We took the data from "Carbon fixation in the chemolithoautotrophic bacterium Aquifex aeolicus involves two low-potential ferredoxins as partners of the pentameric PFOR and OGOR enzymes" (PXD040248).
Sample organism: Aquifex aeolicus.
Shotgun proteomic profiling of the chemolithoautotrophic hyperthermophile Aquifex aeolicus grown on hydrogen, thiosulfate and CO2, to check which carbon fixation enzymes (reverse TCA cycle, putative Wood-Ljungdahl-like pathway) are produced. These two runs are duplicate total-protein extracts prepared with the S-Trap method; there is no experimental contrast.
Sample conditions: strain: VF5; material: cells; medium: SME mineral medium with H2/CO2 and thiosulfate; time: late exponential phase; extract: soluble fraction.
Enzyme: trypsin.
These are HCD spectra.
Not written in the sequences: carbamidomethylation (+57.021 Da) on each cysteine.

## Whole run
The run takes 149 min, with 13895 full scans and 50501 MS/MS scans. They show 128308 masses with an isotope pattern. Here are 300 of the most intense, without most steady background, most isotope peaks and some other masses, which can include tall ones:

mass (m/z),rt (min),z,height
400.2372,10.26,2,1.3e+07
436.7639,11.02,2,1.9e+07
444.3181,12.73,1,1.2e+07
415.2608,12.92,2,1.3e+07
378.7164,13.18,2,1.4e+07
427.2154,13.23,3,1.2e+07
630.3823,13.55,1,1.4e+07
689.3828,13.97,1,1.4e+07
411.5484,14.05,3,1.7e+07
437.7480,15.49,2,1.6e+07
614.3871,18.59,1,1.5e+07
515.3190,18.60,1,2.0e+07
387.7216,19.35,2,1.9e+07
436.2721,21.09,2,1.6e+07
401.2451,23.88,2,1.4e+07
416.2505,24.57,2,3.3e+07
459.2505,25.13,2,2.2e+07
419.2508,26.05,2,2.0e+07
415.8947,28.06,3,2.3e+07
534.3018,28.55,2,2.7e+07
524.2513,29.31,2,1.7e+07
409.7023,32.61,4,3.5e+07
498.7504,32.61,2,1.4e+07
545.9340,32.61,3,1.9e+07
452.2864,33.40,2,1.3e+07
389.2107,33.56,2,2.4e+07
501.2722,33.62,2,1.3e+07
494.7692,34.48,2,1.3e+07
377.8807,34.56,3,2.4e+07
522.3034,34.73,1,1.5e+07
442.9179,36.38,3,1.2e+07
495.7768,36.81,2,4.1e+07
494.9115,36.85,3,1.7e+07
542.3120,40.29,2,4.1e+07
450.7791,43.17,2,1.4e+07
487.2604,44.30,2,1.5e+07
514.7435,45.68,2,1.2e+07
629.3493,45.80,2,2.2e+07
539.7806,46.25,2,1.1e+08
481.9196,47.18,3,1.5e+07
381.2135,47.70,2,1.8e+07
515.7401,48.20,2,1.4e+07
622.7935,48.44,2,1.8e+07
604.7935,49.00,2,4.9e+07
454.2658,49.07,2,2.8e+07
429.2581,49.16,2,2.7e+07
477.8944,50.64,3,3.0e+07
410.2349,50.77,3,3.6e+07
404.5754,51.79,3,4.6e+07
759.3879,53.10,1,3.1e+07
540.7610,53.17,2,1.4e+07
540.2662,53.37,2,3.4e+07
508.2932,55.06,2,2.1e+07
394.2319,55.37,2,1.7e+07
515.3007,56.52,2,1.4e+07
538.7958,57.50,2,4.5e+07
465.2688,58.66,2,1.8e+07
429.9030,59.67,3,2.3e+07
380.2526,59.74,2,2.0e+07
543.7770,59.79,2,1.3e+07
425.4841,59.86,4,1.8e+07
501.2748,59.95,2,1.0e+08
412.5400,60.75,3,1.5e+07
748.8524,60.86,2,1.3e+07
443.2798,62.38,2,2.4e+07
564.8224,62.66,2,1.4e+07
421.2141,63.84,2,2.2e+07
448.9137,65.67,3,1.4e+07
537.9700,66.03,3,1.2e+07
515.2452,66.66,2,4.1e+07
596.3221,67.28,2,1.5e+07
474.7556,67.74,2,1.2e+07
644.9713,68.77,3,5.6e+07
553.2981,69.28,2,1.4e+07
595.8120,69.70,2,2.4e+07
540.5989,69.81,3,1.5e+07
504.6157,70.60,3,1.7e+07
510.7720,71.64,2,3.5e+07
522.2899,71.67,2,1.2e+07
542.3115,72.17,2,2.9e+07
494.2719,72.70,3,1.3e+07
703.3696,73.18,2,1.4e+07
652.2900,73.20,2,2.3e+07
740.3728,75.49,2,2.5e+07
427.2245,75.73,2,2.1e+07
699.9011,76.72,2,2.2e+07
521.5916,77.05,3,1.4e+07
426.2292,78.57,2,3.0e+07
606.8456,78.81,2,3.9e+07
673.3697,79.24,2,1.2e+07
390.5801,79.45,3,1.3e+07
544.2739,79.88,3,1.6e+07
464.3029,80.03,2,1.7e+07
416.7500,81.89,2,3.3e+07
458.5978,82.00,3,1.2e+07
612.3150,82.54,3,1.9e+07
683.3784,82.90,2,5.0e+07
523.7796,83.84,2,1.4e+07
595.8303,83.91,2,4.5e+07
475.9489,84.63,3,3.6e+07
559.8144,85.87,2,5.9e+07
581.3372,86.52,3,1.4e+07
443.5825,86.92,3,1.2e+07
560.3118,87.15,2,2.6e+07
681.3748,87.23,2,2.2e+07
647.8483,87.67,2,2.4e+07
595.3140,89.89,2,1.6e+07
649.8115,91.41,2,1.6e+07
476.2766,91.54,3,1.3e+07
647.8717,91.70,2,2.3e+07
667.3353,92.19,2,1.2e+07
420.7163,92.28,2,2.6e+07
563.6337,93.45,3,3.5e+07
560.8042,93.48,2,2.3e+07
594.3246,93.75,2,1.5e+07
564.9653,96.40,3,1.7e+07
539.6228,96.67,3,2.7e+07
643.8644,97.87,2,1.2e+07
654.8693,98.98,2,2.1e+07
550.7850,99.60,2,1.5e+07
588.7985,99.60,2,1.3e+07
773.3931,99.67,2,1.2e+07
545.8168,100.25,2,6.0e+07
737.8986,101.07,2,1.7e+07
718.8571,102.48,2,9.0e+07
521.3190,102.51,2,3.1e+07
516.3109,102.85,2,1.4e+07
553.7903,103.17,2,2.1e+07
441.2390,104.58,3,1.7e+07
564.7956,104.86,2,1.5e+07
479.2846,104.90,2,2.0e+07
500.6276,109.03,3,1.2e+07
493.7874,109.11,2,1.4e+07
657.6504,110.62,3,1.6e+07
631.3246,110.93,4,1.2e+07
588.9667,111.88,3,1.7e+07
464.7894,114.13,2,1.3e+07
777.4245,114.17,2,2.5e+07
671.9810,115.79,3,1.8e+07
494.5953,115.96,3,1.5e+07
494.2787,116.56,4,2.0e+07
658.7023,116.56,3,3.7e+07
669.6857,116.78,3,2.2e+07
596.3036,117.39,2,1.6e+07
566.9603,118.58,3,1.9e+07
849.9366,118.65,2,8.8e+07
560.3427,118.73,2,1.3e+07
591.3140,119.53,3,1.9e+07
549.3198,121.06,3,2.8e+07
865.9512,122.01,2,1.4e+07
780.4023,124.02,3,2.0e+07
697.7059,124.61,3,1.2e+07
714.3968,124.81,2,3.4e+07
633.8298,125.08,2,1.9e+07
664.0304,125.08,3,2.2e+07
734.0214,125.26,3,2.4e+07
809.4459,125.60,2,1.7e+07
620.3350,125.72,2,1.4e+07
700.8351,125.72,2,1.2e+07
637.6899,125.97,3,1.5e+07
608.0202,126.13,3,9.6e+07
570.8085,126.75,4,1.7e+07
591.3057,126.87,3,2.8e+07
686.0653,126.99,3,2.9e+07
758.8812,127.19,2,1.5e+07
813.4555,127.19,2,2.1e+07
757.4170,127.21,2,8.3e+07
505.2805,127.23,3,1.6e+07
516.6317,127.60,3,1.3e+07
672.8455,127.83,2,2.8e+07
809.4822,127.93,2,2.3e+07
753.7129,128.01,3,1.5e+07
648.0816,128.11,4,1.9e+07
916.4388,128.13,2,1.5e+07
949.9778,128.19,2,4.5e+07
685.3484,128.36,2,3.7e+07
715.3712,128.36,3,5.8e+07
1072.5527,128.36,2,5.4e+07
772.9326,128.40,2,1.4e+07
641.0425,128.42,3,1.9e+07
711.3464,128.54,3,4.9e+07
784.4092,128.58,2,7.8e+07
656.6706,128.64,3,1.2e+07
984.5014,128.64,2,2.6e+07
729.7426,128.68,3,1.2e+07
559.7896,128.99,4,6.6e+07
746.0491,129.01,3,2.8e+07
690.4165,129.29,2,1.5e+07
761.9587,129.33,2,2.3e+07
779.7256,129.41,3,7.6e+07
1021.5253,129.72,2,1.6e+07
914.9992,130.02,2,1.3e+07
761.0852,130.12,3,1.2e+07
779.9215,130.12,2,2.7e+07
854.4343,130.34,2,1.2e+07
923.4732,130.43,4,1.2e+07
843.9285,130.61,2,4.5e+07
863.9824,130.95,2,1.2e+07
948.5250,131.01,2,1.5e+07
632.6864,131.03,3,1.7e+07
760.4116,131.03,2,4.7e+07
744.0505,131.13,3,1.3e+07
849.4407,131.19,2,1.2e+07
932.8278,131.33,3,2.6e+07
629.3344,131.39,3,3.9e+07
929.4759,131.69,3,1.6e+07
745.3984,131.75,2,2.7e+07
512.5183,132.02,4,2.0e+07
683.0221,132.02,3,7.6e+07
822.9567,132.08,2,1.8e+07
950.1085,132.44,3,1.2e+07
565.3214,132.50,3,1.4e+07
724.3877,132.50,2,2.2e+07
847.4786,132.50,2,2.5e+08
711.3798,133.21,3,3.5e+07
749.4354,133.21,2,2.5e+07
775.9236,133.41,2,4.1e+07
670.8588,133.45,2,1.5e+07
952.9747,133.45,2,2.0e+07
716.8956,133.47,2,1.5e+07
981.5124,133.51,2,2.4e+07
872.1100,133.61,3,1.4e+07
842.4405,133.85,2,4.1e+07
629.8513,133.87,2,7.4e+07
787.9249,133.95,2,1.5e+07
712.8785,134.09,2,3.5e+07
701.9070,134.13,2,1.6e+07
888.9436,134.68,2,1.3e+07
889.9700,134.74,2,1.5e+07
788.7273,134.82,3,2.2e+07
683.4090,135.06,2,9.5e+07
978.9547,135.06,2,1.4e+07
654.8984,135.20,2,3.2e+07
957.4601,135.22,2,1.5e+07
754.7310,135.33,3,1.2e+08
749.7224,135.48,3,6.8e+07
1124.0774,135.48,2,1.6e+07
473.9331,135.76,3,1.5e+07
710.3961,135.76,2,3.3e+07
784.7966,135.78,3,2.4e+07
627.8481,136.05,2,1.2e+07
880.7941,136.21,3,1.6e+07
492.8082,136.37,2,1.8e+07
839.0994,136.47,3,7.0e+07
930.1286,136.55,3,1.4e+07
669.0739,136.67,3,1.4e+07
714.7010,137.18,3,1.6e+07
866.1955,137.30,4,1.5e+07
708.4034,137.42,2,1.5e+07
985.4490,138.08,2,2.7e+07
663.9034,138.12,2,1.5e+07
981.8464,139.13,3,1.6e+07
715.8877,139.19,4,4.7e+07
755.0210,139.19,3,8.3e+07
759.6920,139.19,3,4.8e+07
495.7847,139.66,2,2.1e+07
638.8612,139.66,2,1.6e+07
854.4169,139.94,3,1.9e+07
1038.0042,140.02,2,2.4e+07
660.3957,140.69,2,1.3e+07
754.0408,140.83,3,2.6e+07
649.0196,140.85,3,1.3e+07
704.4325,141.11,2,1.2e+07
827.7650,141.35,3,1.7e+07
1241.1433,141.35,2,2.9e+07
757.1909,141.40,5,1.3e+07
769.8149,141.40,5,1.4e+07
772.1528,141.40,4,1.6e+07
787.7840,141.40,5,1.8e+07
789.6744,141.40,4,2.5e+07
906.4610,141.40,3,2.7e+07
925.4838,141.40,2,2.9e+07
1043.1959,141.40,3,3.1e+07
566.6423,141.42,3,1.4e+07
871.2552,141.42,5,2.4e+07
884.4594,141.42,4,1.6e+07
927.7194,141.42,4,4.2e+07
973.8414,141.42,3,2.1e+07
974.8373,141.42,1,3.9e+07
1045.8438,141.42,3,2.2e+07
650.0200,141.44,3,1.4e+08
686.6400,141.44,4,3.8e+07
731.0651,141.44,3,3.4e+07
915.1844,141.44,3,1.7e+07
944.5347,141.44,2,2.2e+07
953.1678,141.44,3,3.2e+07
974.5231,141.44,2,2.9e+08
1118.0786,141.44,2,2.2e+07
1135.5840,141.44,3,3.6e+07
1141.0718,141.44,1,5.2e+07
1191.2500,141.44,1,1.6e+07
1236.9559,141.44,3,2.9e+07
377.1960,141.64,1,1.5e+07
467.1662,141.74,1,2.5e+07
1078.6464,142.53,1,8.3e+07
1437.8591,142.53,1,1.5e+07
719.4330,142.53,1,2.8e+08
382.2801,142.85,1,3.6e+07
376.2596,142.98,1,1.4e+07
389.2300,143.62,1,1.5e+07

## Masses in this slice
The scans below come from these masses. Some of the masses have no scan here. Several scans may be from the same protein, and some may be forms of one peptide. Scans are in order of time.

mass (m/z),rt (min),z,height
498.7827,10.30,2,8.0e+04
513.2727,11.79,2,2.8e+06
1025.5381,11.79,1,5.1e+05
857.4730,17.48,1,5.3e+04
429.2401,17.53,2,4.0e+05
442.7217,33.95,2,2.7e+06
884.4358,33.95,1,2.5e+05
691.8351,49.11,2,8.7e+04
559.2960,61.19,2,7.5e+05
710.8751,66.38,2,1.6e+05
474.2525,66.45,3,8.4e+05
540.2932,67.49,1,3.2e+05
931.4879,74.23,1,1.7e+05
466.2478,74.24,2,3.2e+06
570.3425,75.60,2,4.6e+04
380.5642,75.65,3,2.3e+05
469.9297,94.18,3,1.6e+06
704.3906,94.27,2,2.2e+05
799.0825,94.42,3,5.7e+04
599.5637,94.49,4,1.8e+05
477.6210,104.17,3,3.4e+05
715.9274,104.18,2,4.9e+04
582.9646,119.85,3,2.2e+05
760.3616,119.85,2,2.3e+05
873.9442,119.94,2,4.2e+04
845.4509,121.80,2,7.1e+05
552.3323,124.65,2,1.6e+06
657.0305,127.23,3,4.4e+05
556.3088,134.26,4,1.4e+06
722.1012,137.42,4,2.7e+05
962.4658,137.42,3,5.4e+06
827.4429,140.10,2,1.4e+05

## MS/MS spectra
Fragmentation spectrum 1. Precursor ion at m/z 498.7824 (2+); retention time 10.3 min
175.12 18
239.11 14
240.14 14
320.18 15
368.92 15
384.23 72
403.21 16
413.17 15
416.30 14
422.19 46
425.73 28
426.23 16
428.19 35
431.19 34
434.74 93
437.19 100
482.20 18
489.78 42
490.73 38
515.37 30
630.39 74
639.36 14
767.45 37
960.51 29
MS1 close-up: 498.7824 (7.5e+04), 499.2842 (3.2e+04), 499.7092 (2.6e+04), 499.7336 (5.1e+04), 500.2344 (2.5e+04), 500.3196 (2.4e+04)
Peaks accounted for:
- 416.30: y3 +IRK
- 515.37: y4 +V
- 630.39: y5 +D
- 767.45: y6 +H
- 384.23: y6^2
- 482.20: b5
- 425.73: b8^2 +VIR
- 489.78: parent-H2O^2
Assignment: GATHDVIRK [95%]
Source protein: Type IV pilus assembly protein TapB (tapB, O67782)

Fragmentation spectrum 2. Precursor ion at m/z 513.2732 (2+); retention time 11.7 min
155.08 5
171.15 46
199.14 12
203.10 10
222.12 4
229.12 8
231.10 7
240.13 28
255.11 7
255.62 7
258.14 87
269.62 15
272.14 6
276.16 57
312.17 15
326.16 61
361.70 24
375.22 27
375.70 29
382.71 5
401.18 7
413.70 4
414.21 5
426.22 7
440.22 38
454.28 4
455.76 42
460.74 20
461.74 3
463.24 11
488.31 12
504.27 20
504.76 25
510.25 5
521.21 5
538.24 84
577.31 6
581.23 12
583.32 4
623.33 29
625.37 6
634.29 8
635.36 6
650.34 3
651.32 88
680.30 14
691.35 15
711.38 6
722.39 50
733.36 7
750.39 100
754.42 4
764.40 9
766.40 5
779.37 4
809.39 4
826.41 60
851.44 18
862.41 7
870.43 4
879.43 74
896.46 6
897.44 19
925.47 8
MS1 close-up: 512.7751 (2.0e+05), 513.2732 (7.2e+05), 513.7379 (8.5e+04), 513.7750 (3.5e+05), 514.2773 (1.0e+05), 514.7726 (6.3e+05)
Peaks accounted for:
- 276.16: y2 +EK
- 375.22: y3 +V
- 488.31: y4 +L
- 625.37: y5 +H
- 455.76: y7^2 +RE
- 272.14: b2 +DR
- 401.18: b3 +E
- 538.24: b4 +H
- 269.62: b4^2
- 651.32: b5 +L
- 326.16: b5^2
- 750.39: b6 +V
- 375.70: b6^2
- 879.43: b7 +E
- 440.22: b7^2
- 258.14: y2-H2O
- 255.11: b2-NH3
- 521.21: b4-NH3
- 634.29: b5-NH3
- 733.36: b6-NH3
- 862.41: b7-NH3
- 623.33: a5
- 722.39: a6
- 851.44: a7
- 504.27: parent-H2O^2
- 504.76: parent-NH3^2
- 229.12: internal VE
Assignment: DREHLVEK [99%]
Source protein: Ketol-acid reductoisomerase (NADP(+)) (ilvC, O67289)

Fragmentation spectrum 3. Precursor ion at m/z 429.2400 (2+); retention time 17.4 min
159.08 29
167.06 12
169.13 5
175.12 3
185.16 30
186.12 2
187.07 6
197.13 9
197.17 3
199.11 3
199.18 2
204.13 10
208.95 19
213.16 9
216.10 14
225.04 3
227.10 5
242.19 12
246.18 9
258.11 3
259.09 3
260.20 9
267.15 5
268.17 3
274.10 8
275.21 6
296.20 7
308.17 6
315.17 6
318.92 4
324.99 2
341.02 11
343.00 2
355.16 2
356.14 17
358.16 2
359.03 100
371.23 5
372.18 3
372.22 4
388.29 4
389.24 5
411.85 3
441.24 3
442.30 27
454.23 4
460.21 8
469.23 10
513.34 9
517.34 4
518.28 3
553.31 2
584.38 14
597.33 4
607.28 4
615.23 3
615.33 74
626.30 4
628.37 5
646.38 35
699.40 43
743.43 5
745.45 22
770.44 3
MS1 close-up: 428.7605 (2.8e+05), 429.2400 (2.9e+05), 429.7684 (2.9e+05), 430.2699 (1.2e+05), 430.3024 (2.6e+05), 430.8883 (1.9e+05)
Peaks accounted for:
- 246.18: y2 +VK
- 442.30: y4 +PV
- 513.34: y5 +A
- 584.38: y6 +A
- 699.40: y7 +D
- 770.44: y8 +A
- 159.08: b2 +SA
- 274.10: b3 +D
- 258.11: internal ADA
- 268.17: internal APV
- 296.20: internal PVV
- 355.16: internal DAAP
Assignment: SADAAPVVK [99%]
Source protein: Type IV pilus assembly protein TapB (tapB, O67782)

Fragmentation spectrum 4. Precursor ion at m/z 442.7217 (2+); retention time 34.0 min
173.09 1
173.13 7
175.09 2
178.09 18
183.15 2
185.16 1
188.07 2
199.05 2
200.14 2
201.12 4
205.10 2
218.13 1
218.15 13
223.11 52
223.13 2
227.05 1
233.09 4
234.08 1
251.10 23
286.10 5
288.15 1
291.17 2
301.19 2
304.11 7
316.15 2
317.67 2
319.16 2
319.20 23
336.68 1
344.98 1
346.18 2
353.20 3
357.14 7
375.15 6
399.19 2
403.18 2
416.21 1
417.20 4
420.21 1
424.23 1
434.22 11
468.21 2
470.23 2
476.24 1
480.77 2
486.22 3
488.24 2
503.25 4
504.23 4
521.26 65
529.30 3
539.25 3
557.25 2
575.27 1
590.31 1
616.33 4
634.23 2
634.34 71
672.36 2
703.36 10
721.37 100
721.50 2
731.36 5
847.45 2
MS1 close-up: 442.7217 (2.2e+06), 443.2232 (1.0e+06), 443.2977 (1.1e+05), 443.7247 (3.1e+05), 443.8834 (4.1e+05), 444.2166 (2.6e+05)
Peaks accounted for:
- 218.15: y2 +AK
- 319.20: y3 +T
- 434.22: y4 +D
- 521.26: y5 +S
- 634.34: y6 +I
- 317.67: y6^2
- 721.37: y7 +S
- 251.10: b2 +YS
- 200.14: y2-H2O
- 201.12: y2-NH3
- 301.19: y3-H2O
- 416.21: y4-H2O
- 417.20: y4-NH3
- 503.25: y5-H2O
- 504.23: y5-NH3
- 616.33: y6-H2O
- 703.36: y7-H2O
- 233.09: b2-H2O
- 346.18: b3-H2O
- 223.11: a2
- 173.09: internal TA
- 286.10: internal SDT-H2O
- 288.15: internal SIS
- 304.11: internal SDT
- 316.15: internal ISD
- 375.15: internal SDTA
- 403.18: internal SISD
Assignment: YSISDTAK [99%]
Source protein: Ketol-acid reductoisomerase (NADP(+)) (ilvC, O67289)

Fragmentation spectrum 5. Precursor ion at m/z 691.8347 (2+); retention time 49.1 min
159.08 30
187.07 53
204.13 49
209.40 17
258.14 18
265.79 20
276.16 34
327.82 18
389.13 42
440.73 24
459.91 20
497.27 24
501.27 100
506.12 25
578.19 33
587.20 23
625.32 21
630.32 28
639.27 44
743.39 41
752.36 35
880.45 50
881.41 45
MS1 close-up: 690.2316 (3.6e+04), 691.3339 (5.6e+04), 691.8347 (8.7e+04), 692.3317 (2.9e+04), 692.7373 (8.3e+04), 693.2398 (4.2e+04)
Peaks accounted for:
- 276.16: y2 +EK
- 501.27: y4 +PQ
- 630.32: y5 +E
- 743.39: y6 +I
- 880.45: y7 +H
- 440.73: y7^2
- 497.27: y8^2 +I
- 187.07: b2 +DA
- 389.13: b4 +SD
- 639.27: b6 +IH
- 752.36: b7 +I
- 881.41: b8 +E
- 258.14: y2-H2O
- 159.08: a2
Assignment: DASDIHIEPQEK picked at isotope +1 [99%]
Source protein: Type IV pilus assembly protein TapB (tapB, O67782)

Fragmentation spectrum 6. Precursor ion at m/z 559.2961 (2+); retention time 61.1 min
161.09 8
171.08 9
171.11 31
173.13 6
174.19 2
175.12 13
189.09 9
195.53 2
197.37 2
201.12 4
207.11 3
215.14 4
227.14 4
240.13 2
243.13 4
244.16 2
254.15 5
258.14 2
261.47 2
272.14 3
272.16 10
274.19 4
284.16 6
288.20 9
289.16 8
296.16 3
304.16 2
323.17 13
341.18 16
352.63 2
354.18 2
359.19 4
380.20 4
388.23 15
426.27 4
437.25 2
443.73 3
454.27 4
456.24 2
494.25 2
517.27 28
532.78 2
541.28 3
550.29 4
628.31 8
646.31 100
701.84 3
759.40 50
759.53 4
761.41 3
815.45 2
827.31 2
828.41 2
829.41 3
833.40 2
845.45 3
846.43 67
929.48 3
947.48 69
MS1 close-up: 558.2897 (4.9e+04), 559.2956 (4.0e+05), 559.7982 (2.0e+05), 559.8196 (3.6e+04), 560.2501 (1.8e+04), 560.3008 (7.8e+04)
Peaks accounted for:
- 175.12: y1 +R
- 289.16: y2 +N
- 388.23: y3 +V
- 517.27: y4 +E
- 646.31: y5 +E
- 759.40: y6 +I
- 380.20: y6^2
- 846.43: y7 +S
- 947.48: y8 +T
- 171.11: b2 +GI
- 272.16: b3 +T
- 359.19: b4 +S
- 272.14: y2-NH3
- 628.31: y5-H2O
- 829.41: y7-NH3
- 254.15: b3-H2O
- 341.18: b4-H2O
- 454.27: b5-H2O
- 244.16: a3
- 550.29: parent-H2O^2
- 161.09: internal TS-CO
- 171.08: internal TS-H2O
- 173.13: internal SI-CO
- 189.09: internal TS
- 201.12: internal SI
- 215.14: internal IT
- 243.13: internal IE
Assignment: GITSIEEVNR [99%]
Source protein: Type IV pilus assembly protein TapB (tapB, O67782)

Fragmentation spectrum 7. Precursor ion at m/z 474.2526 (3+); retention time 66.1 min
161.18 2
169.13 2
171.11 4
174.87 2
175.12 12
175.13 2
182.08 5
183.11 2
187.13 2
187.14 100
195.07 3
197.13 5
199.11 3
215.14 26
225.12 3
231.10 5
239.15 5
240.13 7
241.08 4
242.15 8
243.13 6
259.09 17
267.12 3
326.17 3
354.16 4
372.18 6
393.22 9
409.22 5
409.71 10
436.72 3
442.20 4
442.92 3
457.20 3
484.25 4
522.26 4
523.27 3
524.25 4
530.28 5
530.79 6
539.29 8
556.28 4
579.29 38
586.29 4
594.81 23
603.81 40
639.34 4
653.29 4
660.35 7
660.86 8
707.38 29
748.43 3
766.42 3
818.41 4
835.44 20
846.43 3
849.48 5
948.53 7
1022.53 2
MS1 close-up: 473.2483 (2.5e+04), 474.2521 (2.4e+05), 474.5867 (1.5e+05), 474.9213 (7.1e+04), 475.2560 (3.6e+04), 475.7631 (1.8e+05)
Peaks accounted for:
- 175.12: y1 +R
- 393.22: y3 +FA
- 522.26: y4 +E
- 579.29: y5 +G
- 707.38: y6 +K
- 835.44: y7 +Q
- 948.53: y8 +I
- 539.29: y9^2 +E
- 603.81: y10^2 +E
- 660.35: y11^2 +L
- 215.14: b2 +TL
- 818.41: y7-NH3
- 409.22: y7-H2O^2
- 409.71: y7-NH3^2
- 530.28: y9-H2O^2
- 594.81: y10-H2O^2
- 197.13: b2-H2O
- 326.17: b3-H2O
- 187.14: a2
- 225.12: internal LE-H2O
- 231.10: internal EE-CO
- 241.08: internal EE-H2O
- 242.15: internal IQ
- 243.13: internal LE
- 259.09: internal EE
- 354.16: internal LEE-H2O
- 372.18: internal LEE
- 660.86: y11^2 iso1
Assignment: TLEEIQKGEFAR [99%]
Source protein: Ketol-acid reductoisomerase (NADP(+)) (ilvC, O67289)

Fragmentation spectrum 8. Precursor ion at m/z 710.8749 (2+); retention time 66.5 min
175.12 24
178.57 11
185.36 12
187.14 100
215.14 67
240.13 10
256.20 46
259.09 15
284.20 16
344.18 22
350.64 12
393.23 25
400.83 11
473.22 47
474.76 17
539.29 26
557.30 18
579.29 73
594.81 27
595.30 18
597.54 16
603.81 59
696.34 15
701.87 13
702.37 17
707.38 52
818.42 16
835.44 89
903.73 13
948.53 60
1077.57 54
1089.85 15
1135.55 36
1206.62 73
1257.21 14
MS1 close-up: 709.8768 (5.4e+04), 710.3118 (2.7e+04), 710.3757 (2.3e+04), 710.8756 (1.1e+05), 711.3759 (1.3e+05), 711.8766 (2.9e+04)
The same neutral mass as scan 7, in a different charge state and at about the same time. The peaks in common include scan 7's y1, y3, y5, y6, y7, y8, y9^2 and y10^2.
Peaks accounted for:
- 175.12: y1 +R
- 393.23: y3 +FA
- 579.29: y5 +GE
- 707.38: y6 +K
- 835.44: y7 +Q
- 948.53: y8 +I
- 474.76: y8^2
- 1077.57: y9 +E
- 539.29: y9^2
- 1206.62: y10 +E
- 603.81: y10^2
- 215.14: b2 +TL
- 344.18: b3 +E
- 473.22: b4 +E
- 818.42: y7-NH3
- 594.81: y10-H2O^2
- 595.30: y10-NH3^2
- 187.14: a2
- 701.87: parent-H2O^2
- 702.37: parent-NH3^2
- 259.09: internal EE
Assignment: TLEEIQKGEFAR [99%]
Source protein: Ketol-acid reductoisomerase (NADP(+)) (ilvC, O67289)

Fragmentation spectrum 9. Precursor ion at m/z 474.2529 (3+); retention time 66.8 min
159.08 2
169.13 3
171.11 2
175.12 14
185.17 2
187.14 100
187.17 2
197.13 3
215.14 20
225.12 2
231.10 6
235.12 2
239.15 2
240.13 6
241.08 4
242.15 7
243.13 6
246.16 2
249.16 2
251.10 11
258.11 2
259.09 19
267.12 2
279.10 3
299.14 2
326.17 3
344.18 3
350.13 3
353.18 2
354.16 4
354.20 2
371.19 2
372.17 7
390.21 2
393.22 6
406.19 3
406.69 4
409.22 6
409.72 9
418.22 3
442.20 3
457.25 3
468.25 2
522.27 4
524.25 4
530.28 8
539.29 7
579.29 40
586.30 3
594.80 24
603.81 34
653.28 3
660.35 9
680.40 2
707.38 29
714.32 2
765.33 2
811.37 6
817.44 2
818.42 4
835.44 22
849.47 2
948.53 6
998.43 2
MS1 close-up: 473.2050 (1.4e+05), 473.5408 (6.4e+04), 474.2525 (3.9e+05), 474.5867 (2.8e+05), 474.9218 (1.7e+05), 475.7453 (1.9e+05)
Same precursor as scan 7. Recurring here: that scan's y4, y5, y6, y7, y8, y9^2, y10^2 and y11^2.
Peaks accounted for:
- 175.12: y1 +R
- 246.16: y2 +A
- 393.22: y3 +F
- 522.27: y4 +E
- 579.29: y5 +G
- 707.38: y6 +K
- 835.44: y7 +Q
- 418.22: y7^2
- 948.53: y8 +I
- 539.29: y9^2 +E
- 603.81: y10^2 +E
- 660.35: y11^2 +L
- 215.14: b2 +TL
- 344.18: b3 +E
- 817.44: y7-H2O
- 818.42: y7-NH3
- 409.22: y7-H2O^2
- 409.72: y7-NH3^2
- 530.28: y9-H2O^2
- 594.80: y10-H2O^2
- 197.13: b2-H2O
- 326.17: b3-H2O
- 187.14: a2
- 468.25: parent-H2O^3
- 225.12: internal LE-H2O
- 231.10: internal EE-CO
- 241.08: internal EE-H2O
- 242.15: internal IQ
- 243.13: internal LE
- 259.09: internal EE
- 353.18: internal EIQ-H2O
- 354.16: internal LEE-H2O
- 371.19: internal EIQ
- 372.17: internal LEE
Assignment: TLEEIQKGEFAR [99%]
Source protein: Ketol-acid reductoisomerase (NADP(+)) (ilvC, O67289)

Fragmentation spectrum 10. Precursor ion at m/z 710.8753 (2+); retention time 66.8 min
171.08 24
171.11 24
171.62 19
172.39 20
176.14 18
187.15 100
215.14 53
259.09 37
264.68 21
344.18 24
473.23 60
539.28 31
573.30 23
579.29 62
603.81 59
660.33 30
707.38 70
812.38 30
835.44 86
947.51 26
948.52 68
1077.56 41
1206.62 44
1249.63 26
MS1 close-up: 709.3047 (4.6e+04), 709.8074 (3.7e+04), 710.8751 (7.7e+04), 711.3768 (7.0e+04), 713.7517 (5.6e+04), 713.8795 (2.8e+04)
The same neutral mass as scan 7, in a different charge state. Shared peaks include scan 7's b2, y5, y6, y7, y8, y9^2 and y10^2.
Peaks accounted for:
- 579.29: y5
- 707.38: y6 +K
- 835.44: y7 +Q
- 948.52: y8 +I
- 1077.56: y9 +E
- 539.28: y9^2
- 1206.62: y10 +E
- 603.81: y10^2
- 215.14: b2 +TL
- 344.18: b3 +E
- 473.23: b4 +E
- 187.15: a2
- 259.09: internal EE
Assignment: TLEEIQKGEFAR [99%]
Source protein: Ketol-acid reductoisomerase (NADP(+)) (ilvC, O67289)

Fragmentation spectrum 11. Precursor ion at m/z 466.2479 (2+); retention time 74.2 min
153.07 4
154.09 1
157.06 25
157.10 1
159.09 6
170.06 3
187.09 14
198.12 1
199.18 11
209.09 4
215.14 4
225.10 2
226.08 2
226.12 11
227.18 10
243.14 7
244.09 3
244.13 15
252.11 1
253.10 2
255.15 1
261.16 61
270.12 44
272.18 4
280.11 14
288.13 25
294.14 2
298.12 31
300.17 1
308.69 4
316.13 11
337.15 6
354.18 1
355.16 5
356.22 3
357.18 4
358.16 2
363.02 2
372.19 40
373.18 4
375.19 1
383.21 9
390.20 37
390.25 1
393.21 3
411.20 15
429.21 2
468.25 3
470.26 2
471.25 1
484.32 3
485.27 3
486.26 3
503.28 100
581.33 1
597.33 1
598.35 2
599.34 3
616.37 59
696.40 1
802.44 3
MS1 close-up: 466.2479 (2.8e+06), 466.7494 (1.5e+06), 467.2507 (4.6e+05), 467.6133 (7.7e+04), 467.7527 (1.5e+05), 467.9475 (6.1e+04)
Peaks accounted for:
- 261.16: y2 +NK
- 390.20: y3 +E
- 503.28: y4 +L
- 616.37: y5 +I
- 308.69: y5^2
- 802.44: y6 +W
- 316.13: b2 +EW
- 429.21: b3 +I
- 244.13: y2-NH3
- 372.19: y3-H2O
- 485.27: y4-H2O
- 486.26: y4-NH3
- 598.35: y5-H2O
- 599.34: y5-NH3
- 300.17: y5-NH3^2
- 393.21: y6-NH3^2
- 298.12: b2-H2O
- 411.20: b3-H2O
- 288.13: a2
- 199.18: internal IL-CO
- 215.14: internal LE-CO
- 226.08: internal EN-H2O
- 227.18: internal IL
- 243.14: internal LE
- 244.09: internal EN
- 356.22: internal ILE
- 357.18: internal LEN
- 470.26: internal ILEN
- 159.09: imm W
Assignment: EWILENK [99%]
Source protein: Ketol-acid reductoisomerase (NADP(+)) (ilvC, O67289)

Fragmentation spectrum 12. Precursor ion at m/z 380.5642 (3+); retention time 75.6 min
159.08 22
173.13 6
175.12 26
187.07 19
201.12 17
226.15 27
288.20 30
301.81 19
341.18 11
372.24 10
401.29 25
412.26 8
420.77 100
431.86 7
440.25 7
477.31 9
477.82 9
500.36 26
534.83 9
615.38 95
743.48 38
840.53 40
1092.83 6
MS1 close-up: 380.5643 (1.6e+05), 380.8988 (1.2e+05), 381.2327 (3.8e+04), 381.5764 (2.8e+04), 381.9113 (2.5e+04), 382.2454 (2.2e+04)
Peaks accounted for:
- 175.12: y1 +R
- 288.20: y2 +L
- 401.29: y3 +L
- 500.36: y4 +V
- 615.38: y5 +D
- 743.48: y6 +K
- 372.24: y6^2
- 840.53: y7 +P
- 420.77: y7^2
- 477.31: y8^2 +I
- 534.83: y9^2 +D
- 187.07: b2 +AD
- 412.26: y7-NH3^2
- 159.08: a2
- 226.15: internal PK
- 341.18: internal PKD
- 440.25: internal PKDV
Assignment: ADIPKDVLLR [99%]
Source protein: Type IV pilus assembly protein TapB (tapB, O67782)

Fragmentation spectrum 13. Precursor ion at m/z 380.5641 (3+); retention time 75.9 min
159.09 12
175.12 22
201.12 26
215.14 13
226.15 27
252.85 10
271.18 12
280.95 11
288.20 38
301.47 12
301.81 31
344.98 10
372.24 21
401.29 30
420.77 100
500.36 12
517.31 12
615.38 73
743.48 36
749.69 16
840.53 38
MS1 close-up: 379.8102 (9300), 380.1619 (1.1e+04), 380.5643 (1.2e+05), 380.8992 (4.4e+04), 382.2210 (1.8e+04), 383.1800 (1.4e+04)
Same precursor as scan 12 and at about the same time. Shared peaks include scan 12's y2, y3, y4, y5, y6, y6^2, y7 and y7^2.
Peaks accounted for:
- 175.12: y1 +R
- 288.20: y2 +L
- 401.29: y3 +L
- 500.36: y4 +V
- 615.38: y5 +D
- 743.48: y6 +K
- 372.24: y6^2
- 840.53: y7 +P
- 420.77: y7^2
- 271.18: y2-NH3
- 226.15: internal PK
Assignment: ADIPKDVLLR [99%]
Source protein: Type IV pilus assembly protein TapB (tapB, O67782)

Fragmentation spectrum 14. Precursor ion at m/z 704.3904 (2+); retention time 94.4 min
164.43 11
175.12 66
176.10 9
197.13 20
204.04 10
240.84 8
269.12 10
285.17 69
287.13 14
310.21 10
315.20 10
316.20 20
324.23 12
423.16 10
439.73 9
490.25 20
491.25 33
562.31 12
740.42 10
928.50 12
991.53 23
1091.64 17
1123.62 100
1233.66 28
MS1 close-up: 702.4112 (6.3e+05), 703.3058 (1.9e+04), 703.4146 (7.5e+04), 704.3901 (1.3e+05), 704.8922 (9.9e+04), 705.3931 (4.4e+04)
Peaks accounted for:
- 175.12: y1 +R
- 1123.62: y9
- 562.31: y9^2
- 285.17: b3 +AGR
- 439.73: b8^2
- 991.53: b9 +L
- 1233.66: b11 +LE
- 287.13: y2-NH3
- 197.13: internal PV
Assignment: AGRPVYYALLER [90%]
Source protein: Ketol-acid reductoisomerase (NADP(+)) (ilvC, O67289)

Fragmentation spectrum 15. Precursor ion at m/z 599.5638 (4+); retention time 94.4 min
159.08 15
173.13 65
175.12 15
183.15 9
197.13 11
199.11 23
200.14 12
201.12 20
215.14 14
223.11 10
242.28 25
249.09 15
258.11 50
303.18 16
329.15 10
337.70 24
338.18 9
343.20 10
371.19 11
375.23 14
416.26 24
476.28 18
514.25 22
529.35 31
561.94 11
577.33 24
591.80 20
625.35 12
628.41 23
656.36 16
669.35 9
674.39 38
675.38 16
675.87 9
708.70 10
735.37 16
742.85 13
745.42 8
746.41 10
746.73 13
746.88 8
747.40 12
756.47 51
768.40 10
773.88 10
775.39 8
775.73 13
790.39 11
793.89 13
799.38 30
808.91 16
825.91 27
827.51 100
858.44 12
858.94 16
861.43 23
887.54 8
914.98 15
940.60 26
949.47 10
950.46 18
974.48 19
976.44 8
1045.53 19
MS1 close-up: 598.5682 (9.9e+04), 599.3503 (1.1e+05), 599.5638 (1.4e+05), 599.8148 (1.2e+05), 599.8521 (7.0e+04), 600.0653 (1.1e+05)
Peaks accounted for:
- 175.12: y1 +R
- 375.23: y3 +VT
- 476.28: y4 +T
- 577.33: y5 +T
- 674.39: y6 +P
- 337.70: y6^2
- 745.42: y7 +A
- 974.48: y9 +ND
- 1045.53: y10 +A
- 591.80: y11^2 +H
- 735.37: y14^2 +STV
- 808.91: y15^2 +F
- 858.44: y16^2 +V
- 914.98: y17^2 +L
- 708.70: y20^3 +TGH
- 775.39: y22^3 +SL
- 159.08: b2 +AS
- 675.87: b13^2
- 768.40: b15^2 +AN
- 825.91: b16^2 +D
- 861.43: b17^2 +A
- 338.18: internal TVH
- 775.73: y22^3 iso1
- 858.94: y16^2 iso1
Assignment: ASLTGHLVFSTVHANDAPTTVTR [99%]
Source protein: Type IV pilus assembly protein TapB (tapB, O67782)
Further peaks fit a co-eluting peptide: GAEIAQVLIQR (2+), giving b3 258.11, y2 303.18, b4 371.19, y3 416.26, y4 529.35, y5 628.41, b7 669.35, y6 756.47, y7 827.51, y8 940.60

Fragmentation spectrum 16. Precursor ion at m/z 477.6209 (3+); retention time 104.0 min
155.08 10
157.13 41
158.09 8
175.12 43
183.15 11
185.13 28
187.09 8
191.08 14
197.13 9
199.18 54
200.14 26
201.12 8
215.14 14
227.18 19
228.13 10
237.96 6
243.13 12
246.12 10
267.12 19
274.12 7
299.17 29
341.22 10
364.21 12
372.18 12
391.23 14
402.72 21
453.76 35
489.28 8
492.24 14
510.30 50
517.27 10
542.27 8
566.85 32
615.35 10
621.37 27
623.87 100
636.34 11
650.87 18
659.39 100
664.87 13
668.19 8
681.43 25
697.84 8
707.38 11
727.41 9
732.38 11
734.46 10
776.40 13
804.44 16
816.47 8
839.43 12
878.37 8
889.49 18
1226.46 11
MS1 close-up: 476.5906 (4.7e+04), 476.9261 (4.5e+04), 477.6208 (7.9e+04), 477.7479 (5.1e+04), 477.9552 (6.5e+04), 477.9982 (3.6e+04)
Peaks accounted for:
- 175.12: y1 +R
- 453.76: y7^2
- 510.30: y8^2 +I
- 566.85: y9^2 +L
- 623.87: y10^2 +N
- 659.39: y11^2 +A
- 185.13: b2 +LA
- 299.17: b3 +N
- 158.09: y1-NH3
- 776.40: y6-NH3
- 889.49: y7-NH3
- 650.87: y11-NH3^2
- 157.13: a2
- 200.14: internal NL-CO
- 228.13: internal NL
- 341.22: internal NLI
Assignment: LANLIIYEAVRR [99%]
Source protein: Type IV pilus assembly protein TapB (tapB, O67782)
Further peaks fit a co-eluting peptide: LIGPADM(+15.99)FKDPAFDKAR (4+), giving b2 227.18, y4 489.28, y5 636.34, y6 707.38, y7 804.44

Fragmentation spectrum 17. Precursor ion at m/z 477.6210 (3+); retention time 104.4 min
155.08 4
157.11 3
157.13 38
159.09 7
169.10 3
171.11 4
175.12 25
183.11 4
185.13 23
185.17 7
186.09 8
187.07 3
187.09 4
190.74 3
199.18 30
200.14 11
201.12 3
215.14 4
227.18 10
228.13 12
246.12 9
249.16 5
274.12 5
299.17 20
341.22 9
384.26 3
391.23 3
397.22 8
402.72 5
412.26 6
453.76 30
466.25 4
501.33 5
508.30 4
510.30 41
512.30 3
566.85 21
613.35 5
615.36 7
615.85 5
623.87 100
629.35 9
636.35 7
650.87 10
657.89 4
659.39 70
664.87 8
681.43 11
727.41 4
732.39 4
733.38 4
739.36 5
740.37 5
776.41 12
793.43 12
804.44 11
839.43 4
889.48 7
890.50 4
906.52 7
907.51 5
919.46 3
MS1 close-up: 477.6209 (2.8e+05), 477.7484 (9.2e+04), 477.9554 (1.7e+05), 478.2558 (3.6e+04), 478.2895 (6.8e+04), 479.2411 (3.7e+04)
The same precursor as scan 16 and at about the same time. Shared peaks include that scan's b2, b3, y1, y7^2, y8^2, y9^2, y10^2 and y11^2.
Peaks accounted for:
- 175.12: y1 +R
- 501.33: y4 +AVR
- 793.43: y6 +YE
- 397.22: y6^2
- 906.52: y7 +I
- 453.76: y7^2
- 510.30: y8^2 +I
- 566.85: y9^2 +L
- 623.87: y10^2 +N
- 659.39: y11^2 +A
- 185.13: b2 +LA
- 299.17: b3 +N
- 412.26: b4 +L
- 157.11: y1-H2O
- 613.35: y5-NH3
- 776.41: y6-NH3
- 889.48: y7-NH3
- 615.36: y10-NH3^2
- 650.87: y11-NH3^2
- 157.13: a2
- 384.26: a4
- 171.11: internal AV
- 186.09: internal AN
- 199.18: internal LI-CO
- 200.14: internal NL-CO
- 227.18: internal LI
- 228.13: internal NL
- 341.22: internal NLI
Assignment: LANLIIYEAVRR [99%]
Source protein: Type IV pilus assembly protein TapB (tapB, O67782)

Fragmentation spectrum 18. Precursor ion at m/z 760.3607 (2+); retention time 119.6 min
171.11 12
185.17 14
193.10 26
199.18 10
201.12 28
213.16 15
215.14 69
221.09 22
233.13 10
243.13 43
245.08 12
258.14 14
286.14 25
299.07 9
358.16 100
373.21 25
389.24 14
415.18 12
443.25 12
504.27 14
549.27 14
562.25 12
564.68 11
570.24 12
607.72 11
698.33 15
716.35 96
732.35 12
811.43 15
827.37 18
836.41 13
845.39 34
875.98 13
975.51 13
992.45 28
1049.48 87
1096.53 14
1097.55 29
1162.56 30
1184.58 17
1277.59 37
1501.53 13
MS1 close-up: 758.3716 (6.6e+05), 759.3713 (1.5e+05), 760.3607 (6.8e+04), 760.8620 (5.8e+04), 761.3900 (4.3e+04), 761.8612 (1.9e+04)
Peaks accounted for:
- 389.24: y3 +LEK
- 504.27: y4 +D
- 716.35: y6 +PD
- 845.39: y7 +E
- 992.45: y8 +F
- 1049.48: y9 +G
- 1162.56: y10 +L
- 1277.59: y11 +D
- 243.13: b2 +LE
- 358.16: b3 +D
- 258.14: y2-H2O
- 698.33: y6-H2O
- 215.14: a2
- 171.11: internal LG
- 245.08: internal ED
- 286.14: internal DLG
- 415.18: internal EDLG
- 570.24: internal PDDLE
Assignment: LEDLGFEPDDLEK [99%]
Source protein: Type IV pilus assembly protein TapB (tapB, O67782)

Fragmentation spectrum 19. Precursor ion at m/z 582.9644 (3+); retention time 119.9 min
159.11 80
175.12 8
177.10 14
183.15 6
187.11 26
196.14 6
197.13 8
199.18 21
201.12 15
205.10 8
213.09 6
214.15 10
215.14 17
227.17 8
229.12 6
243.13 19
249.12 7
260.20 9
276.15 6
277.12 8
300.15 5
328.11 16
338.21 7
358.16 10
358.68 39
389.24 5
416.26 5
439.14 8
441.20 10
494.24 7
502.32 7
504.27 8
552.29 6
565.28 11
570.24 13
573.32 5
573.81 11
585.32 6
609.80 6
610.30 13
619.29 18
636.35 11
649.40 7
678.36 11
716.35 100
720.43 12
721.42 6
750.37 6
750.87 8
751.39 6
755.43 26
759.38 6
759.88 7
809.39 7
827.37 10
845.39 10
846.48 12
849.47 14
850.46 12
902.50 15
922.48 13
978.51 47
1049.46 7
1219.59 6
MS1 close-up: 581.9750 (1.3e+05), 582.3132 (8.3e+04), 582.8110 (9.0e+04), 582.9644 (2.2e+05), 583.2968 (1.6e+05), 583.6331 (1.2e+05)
Compared with scan 18, this peptide measures about 227.16 Da heavier. Recurring here: that scan's y3, y4, y6, y7 and y9. Moved by the same mass: that scan's b3 to 585.32 (b5 here).
Peaks accounted for:
- 276.15: y2 +EK
- 389.24: y3 +L
- 504.27: y4 +D
- 619.29: y5 +D
- 716.35: y6 +P
- 358.68: y6^2
- 845.39: y7 +E
- 1049.46: y9 +GF
- 585.32: b5
- 755.43: b7 +LG
- 902.50: b8 +F
- 827.37: y7-H2O
- 328.11: internal PDD
- 358.16: internal LED
- 441.20: internal PDDL
- 570.24: internal PDDLE
Assignment: VKLEDLGFEPDDLEK [99%]
Source protein: Type IV pilus assembly protein TapB (tapB, O67782)
Further peaks fit a co-eluting peptide: SVEEAFEILK (2+), giving b2 187.11, y2 260.20, y5 649.40, y6 720.43, y7 849.47, y8 978.51

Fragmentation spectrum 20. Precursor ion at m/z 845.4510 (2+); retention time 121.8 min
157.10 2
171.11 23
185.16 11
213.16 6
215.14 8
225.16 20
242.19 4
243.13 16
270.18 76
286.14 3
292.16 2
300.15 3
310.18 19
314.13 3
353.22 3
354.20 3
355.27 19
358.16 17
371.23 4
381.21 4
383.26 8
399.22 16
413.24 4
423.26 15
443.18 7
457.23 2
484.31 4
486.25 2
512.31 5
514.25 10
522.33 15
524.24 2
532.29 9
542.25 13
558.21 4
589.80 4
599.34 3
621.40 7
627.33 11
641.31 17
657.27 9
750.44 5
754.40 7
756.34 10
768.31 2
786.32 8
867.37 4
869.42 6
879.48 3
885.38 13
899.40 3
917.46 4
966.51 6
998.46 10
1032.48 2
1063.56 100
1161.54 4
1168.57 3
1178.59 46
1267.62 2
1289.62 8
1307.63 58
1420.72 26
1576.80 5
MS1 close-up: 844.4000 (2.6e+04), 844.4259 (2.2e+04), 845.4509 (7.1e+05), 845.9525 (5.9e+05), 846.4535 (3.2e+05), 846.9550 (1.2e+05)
Peaks accounted for:
- 310.18: y2 +YK
- 423.26: y3 +I
- 522.33: y4 +V
- 621.40: y5 +V
- 750.44: y6 +E
- 879.48: y7 +E
- 966.51: y8 +S
- 1063.56: y9 +P
- 532.29: y9^2
- 1178.59: y10 +D
- 589.80: y10^2
- 1307.63: y11 +E
- 1420.72: y12 +I
- 1576.80: y14 +GV
- 171.11: b2 +IG
- 270.18: b3 +V
- 383.26: b4 +I
- 512.31: b5 +E
- 627.33: b6 +D
- 1168.57: b11
- 292.16: y2-H2O
- 1289.62: y11-H2O
- 242.19: a3
- 355.27: a4
- 484.31: a5
- 599.34: a6
- 157.10: internal GV
- 185.16: internal VI-CO
- 213.16: internal VI
- 215.14: internal IE-CO
- 243.13: internal IE
- 314.13: internal PSE
- 358.16: internal IED
- 399.22: internal GVIE
- 443.18: internal PSEE
- 457.23: internal VIED
- 542.25: internal PSEEV
- 641.31: internal PSEEVV
Assignment: IGVIEDPSEEVVIYK [99%]
Source protein: Type IV pilus assembly protein TapB (tapB, O67782)

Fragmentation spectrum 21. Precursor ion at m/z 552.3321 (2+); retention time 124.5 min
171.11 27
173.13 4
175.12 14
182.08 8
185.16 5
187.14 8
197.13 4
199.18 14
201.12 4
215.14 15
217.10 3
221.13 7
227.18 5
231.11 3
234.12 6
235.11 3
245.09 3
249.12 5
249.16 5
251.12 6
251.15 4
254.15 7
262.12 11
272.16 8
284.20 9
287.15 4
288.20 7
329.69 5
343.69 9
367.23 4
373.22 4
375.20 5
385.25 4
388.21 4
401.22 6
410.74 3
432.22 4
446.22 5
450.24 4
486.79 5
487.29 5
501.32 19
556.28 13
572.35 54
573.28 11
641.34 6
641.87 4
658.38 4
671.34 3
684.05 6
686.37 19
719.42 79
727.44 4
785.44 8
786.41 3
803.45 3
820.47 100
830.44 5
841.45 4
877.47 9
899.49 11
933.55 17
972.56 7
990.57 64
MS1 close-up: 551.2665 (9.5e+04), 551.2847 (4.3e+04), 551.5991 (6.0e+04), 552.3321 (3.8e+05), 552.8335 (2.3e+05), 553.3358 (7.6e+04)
Peaks accounted for:
- 175.12: y1 +R
- 288.20: y2 +L
- 501.32: y4 +NV
- 572.35: y5 +A
- 719.42: y6 +F
- 820.47: y7 +T
- 410.74: y7^2
- 933.55: y8 +L
- 990.57: y9 +G
- 171.11: b2 +IG
- 284.20: b3 +L
- 385.25: b4 +T
- 972.56: y9-H2O
- 486.79: y9-H2O^2
- 367.23: b4-H2O
- 187.14: internal LT-CO
- 197.13: internal LT-H2O
- 215.14: internal LT
- 221.13: internal TF-CO
- 231.11: internal TF-H2O
- 249.12: internal TF
- 254.15: internal GLT-H2O
- 272.16: internal GLT
- 432.22: internal FANV
- 487.29: y9-H2O^2 iso1
Assignment: IGLTFANVLR [99%]
Source protein: Type IV pilus assembly protein TapB (tapB, O67782)

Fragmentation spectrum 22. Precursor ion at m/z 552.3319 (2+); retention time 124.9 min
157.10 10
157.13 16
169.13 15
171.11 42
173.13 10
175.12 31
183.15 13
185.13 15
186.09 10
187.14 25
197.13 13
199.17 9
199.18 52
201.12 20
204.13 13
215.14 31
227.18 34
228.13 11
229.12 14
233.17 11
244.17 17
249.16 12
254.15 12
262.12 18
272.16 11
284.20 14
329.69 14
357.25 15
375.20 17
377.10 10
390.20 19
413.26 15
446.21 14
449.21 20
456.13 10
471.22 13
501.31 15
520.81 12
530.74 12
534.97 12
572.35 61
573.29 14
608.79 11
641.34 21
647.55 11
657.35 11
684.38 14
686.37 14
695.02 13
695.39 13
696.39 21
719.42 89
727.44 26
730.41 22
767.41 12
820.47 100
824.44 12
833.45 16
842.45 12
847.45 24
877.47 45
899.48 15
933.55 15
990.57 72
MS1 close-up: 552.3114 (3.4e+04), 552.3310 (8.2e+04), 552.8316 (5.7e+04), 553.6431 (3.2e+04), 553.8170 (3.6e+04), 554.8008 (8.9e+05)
Same precursor as scan 21 and at about the same time. Shared peaks include scan 21's b3, y1, y4, y5, y6, y7, y8 and y9.
Peaks accounted for:
- 175.12: y1 +R
- 501.31: y4 +NVL
- 572.35: y5 +A
- 719.42: y6 +F
- 820.47: y7 +T
- 933.55: y8 +L
- 990.57: y9 +G
- 171.11: b2 +IG
- 284.20: b3 +L
- 254.15: internal GLT-H2O
- 272.16: internal GLT
Assignment: IGLTFANVLR [99%]
Source protein: Type IV pilus assembly protein TapB (tapB, O67782)

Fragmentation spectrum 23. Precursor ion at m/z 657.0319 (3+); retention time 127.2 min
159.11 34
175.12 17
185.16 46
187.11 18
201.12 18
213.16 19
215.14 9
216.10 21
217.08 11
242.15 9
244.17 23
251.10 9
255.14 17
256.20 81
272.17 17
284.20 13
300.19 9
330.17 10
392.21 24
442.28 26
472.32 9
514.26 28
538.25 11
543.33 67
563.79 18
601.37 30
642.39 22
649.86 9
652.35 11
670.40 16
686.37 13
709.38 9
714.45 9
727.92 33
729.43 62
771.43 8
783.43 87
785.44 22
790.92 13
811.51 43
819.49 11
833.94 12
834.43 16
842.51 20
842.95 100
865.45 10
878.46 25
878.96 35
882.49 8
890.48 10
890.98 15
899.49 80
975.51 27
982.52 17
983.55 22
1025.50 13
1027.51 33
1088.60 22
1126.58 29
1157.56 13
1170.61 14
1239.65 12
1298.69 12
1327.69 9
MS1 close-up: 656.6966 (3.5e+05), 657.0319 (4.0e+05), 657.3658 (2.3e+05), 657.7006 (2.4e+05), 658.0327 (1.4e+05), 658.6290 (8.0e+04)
Peaks accounted for:
- 175.12: y1 +R
- 472.32: y4 +ALI
- 601.37: y5 +E
- 714.45: y6 +I
- 811.51: y7 +P
- 1170.61: y10 +DED
- 1298.69: y11 +K
- 649.86: y11^2
- 878.46: y15^2
- 213.16: b2 +VL
- 300.19: b3 +S
- 1157.56: b10
- 1025.50: b9-NH3
- 185.16: a2
- 878.96: y15^2 iso1
Assignment: VLSEIQKDEDPIEALIR picked at isotope +1 [90%]
Source protein: Type IV pilus assembly protein TapB (tapB, O67782)

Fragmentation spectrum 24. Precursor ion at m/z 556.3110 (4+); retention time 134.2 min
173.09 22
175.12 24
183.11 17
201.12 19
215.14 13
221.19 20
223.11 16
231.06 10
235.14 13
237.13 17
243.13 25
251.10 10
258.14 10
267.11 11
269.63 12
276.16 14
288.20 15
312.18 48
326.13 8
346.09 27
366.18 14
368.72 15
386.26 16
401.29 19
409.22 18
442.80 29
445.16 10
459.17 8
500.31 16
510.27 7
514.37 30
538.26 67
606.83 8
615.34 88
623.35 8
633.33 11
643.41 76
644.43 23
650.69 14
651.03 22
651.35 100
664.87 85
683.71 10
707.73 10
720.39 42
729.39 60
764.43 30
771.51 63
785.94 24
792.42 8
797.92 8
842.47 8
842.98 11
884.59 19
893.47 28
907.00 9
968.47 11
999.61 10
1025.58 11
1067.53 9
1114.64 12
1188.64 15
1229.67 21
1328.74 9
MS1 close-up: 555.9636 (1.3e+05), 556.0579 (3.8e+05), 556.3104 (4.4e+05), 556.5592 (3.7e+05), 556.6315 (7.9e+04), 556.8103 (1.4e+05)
Peaks accounted for:
- 175.12: y1 +R
- 288.20: y2 +I
- 401.29: y3 +I
- 514.37: y4 +L
- 643.41: y5 +E
- 771.51: y6 +K
- 386.26: y6^2
- 884.59: y7 +I
- 442.80: y7^2
- 999.61: y8 +D
- 500.31: y8^2
- 1114.64: y9 +D
- 1229.67: y10 +D
- 615.34: y10^2
- 1328.74: y11 +V
- 664.87: y11^2
- 729.39: y12^2 +E
- 785.94: y13^2 +L
- 842.47: y14^2 +I
- 907.00: y15^2 +E
- 650.69: y16^3 +H
- 683.71: y17^3 +V
- 173.09: b2 +TA
- 409.22: b4 +VH
- 538.26: b5 +E
- 269.63: b5^2
- 651.35: b6 +I
- 764.43: b7 +L
- 893.47: b8 +E
- 606.83: y10-NH3^2
- 720.39: y12-H2O^2
- 633.33: b6-H2O
- 510.27: a5
- 623.35: a6
- 215.14: internal EI-CO
- 231.06: internal DD
- 237.13: internal VH
- 243.13: internal EI
- 258.14: internal KE
- 267.11: internal HE
- 346.09: internal DDD
- 366.18: internal VHE
- 445.16: internal VDDD
- 459.17: internal EVDD
- 651.03: y16^3 iso1
- 842.98: y14^2 iso1
Assignment: TAVHEILEVDDDIKELIIR picked at isotope +1 [90%]
Source protein: Type IV pilus assembly protein TapB (tapB, O67782)

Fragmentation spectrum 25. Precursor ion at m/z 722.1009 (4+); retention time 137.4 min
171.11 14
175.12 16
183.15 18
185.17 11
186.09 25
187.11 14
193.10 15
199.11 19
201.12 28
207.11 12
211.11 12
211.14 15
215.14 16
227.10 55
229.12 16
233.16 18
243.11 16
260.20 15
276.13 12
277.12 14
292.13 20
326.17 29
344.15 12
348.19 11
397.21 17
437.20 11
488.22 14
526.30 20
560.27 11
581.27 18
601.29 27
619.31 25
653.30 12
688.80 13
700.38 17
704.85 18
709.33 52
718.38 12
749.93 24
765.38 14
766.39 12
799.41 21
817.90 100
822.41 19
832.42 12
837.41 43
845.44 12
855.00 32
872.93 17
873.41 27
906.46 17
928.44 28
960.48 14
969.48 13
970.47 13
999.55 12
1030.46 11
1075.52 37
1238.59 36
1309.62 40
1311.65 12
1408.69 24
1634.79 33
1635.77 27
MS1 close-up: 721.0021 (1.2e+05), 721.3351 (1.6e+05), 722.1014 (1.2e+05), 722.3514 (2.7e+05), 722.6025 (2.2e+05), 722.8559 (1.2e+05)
Peaks accounted for:
- 260.20: y2 +LK
- 526.30: y4 +HE
- 799.41: y6 +CL
- 1075.52: y8 +FE
- 1238.59: y9 +Y
- 1309.62: y10 +A
- 1408.69: y11 +V
- 704.85: y11^2
- 1634.79: y13 +PE
- 817.90: y13^2
- 276.13: b3 +AGF
- 619.31: b6 +ETL
- 718.38: b7 +V
- 832.42: b8 +N
- 960.48: b10 +AG
- 872.93: y14-H2O^2
- 873.41: y14-NH3^2
- 488.22: b5-H2O
- 601.29: b6-H2O
- 171.11: internal VA
- 186.09: internal NA
- 199.11: internal PE-CO
- 201.12: internal EV-CO
- 211.11: internal EV-H2O
- 215.14: internal TL
- 227.10: internal PE
- 229.12: internal EV
- 243.11: internal NAG
- 277.12: internal FE
- 292.13: internal YQ
- 326.17: internal PEV
- 397.21: internal PEVA
- 560.27: internal PEVAY
Assignment: AGFETLVNAGYQPEVAYFECLHELK [99%]
Source protein: Ketol-acid reductoisomerase (NADP(+)) (ilvC, O67289)
Further peaks fit a co-eluting peptide: ACEDTELPLYFIGAGAYDR (3+), giving y1 175.12, y5 581.27, y7 709.33, y8 822.41, y9 969.48

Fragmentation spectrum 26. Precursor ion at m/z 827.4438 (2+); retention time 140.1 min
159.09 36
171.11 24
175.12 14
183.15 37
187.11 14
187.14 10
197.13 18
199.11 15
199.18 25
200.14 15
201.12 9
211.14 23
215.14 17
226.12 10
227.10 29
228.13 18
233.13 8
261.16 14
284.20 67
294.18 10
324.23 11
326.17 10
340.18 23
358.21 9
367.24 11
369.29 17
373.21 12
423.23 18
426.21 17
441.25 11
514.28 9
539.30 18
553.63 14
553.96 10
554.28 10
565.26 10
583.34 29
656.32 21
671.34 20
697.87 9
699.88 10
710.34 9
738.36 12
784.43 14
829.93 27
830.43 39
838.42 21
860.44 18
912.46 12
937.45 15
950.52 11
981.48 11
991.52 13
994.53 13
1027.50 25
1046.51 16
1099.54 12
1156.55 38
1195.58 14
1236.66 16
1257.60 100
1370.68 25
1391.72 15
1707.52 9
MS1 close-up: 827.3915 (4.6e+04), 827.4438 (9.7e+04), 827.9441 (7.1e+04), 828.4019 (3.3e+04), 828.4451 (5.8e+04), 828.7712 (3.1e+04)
Peaks accounted for:
- 294.18: y2 +FK
- 441.25: y3 +F
- 671.34: y5 +TE
- 784.43: y6 +L
- 1027.50: y8 +DQ
- 1156.55: y9 +E
- 1257.60: y10 +T
- 1370.68: y11 +I
- 171.11: b2 +LG
- 284.20: b3 +L
Assignment: LGLITEDQLTEFFK [99%]
Source protein: Type IV pilus assembly protein TapB (tapB, O67782)

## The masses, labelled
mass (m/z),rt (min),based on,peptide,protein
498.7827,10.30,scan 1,GATHDVIRK,tapB
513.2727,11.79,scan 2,DREHLVEK,ilvC
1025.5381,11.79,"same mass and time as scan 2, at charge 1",DREHLVEK,ilvC
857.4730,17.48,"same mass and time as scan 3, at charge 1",SADAAPVVK,tapB
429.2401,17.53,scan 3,SADAAPVVK,tapB
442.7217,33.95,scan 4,YSISDTAK,ilvC
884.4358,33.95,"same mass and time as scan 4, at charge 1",YSISDTAK,ilvC
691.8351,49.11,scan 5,DASDIHIEPQEK picked at isotope +1,tapB
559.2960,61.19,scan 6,GITSIEEVNR,tapB
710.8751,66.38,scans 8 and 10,TLEEIQKGEFAR,ilvC
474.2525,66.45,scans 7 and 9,TLEEIQKGEFAR,ilvC
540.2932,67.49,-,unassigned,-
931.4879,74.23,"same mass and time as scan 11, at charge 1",EWILENK,ilvC
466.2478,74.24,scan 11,EWILENK,ilvC
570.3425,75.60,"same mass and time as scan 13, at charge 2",ADIPKDVLLR,tapB
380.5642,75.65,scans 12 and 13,ADIPKDVLLR,tapB
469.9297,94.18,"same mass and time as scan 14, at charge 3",AGRPVYYALLER,ilvC
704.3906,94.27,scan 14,AGRPVYYALLER,ilvC
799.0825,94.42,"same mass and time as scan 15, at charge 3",ASLTGHLVFSTVHANDAPTTVTR,tapB
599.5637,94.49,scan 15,ASLTGHLVFSTVHANDAPTTVTR,tapB
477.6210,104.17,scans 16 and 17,LANLIIYEAVRR,tapB
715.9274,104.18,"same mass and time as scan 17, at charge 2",LANLIIYEAVRR,tapB
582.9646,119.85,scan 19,VKLEDLGFEPDDLEK,tapB
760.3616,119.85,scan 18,LEDLGFEPDDLEK,tapB
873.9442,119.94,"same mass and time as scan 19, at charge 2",VKLEDLGFEPDDLEK,tapB
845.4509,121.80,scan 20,IGVIEDPSEEVVIYK,tapB
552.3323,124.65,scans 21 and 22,IGLTFANVLR,tapB
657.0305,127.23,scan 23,VLSEIQKDEDPIEALIR picked at isotope +1,tapB
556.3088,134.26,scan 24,TAVHEILEVDDDIKELIIR picked at isotope +1,tapB
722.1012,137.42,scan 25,AGFETLVNAGYQPEVAYFECLHELK,ilvC
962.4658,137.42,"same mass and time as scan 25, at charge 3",AGFETLVNAGYQPEVAYFECLHELK,ilvC
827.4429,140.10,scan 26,LGLITEDQLTEFFK,tapB

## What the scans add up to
- Scans 1, 3, 5, 6, 12, 13, 15, 16, 17, 18, 19, 20, 21, 22, 23, 24 and 26: 14 peptides of Type IV pilus assembly protein TapB (tapB, O67782). These scans cover residues 27-57, 175-207, 293-307, 370-379, 406-428, 463-487, 505-532 and 553-562 of its 566 residues.
- Scans 2, 4, 7, 8, 9, 10, 11, 14 and 25: 6 peptides of Ketol-acid reductoisomerase (NADP(+)) (ilvC, O67289). These scans cover residues 209-233, 249-256 and 277-315 of its 333 residues.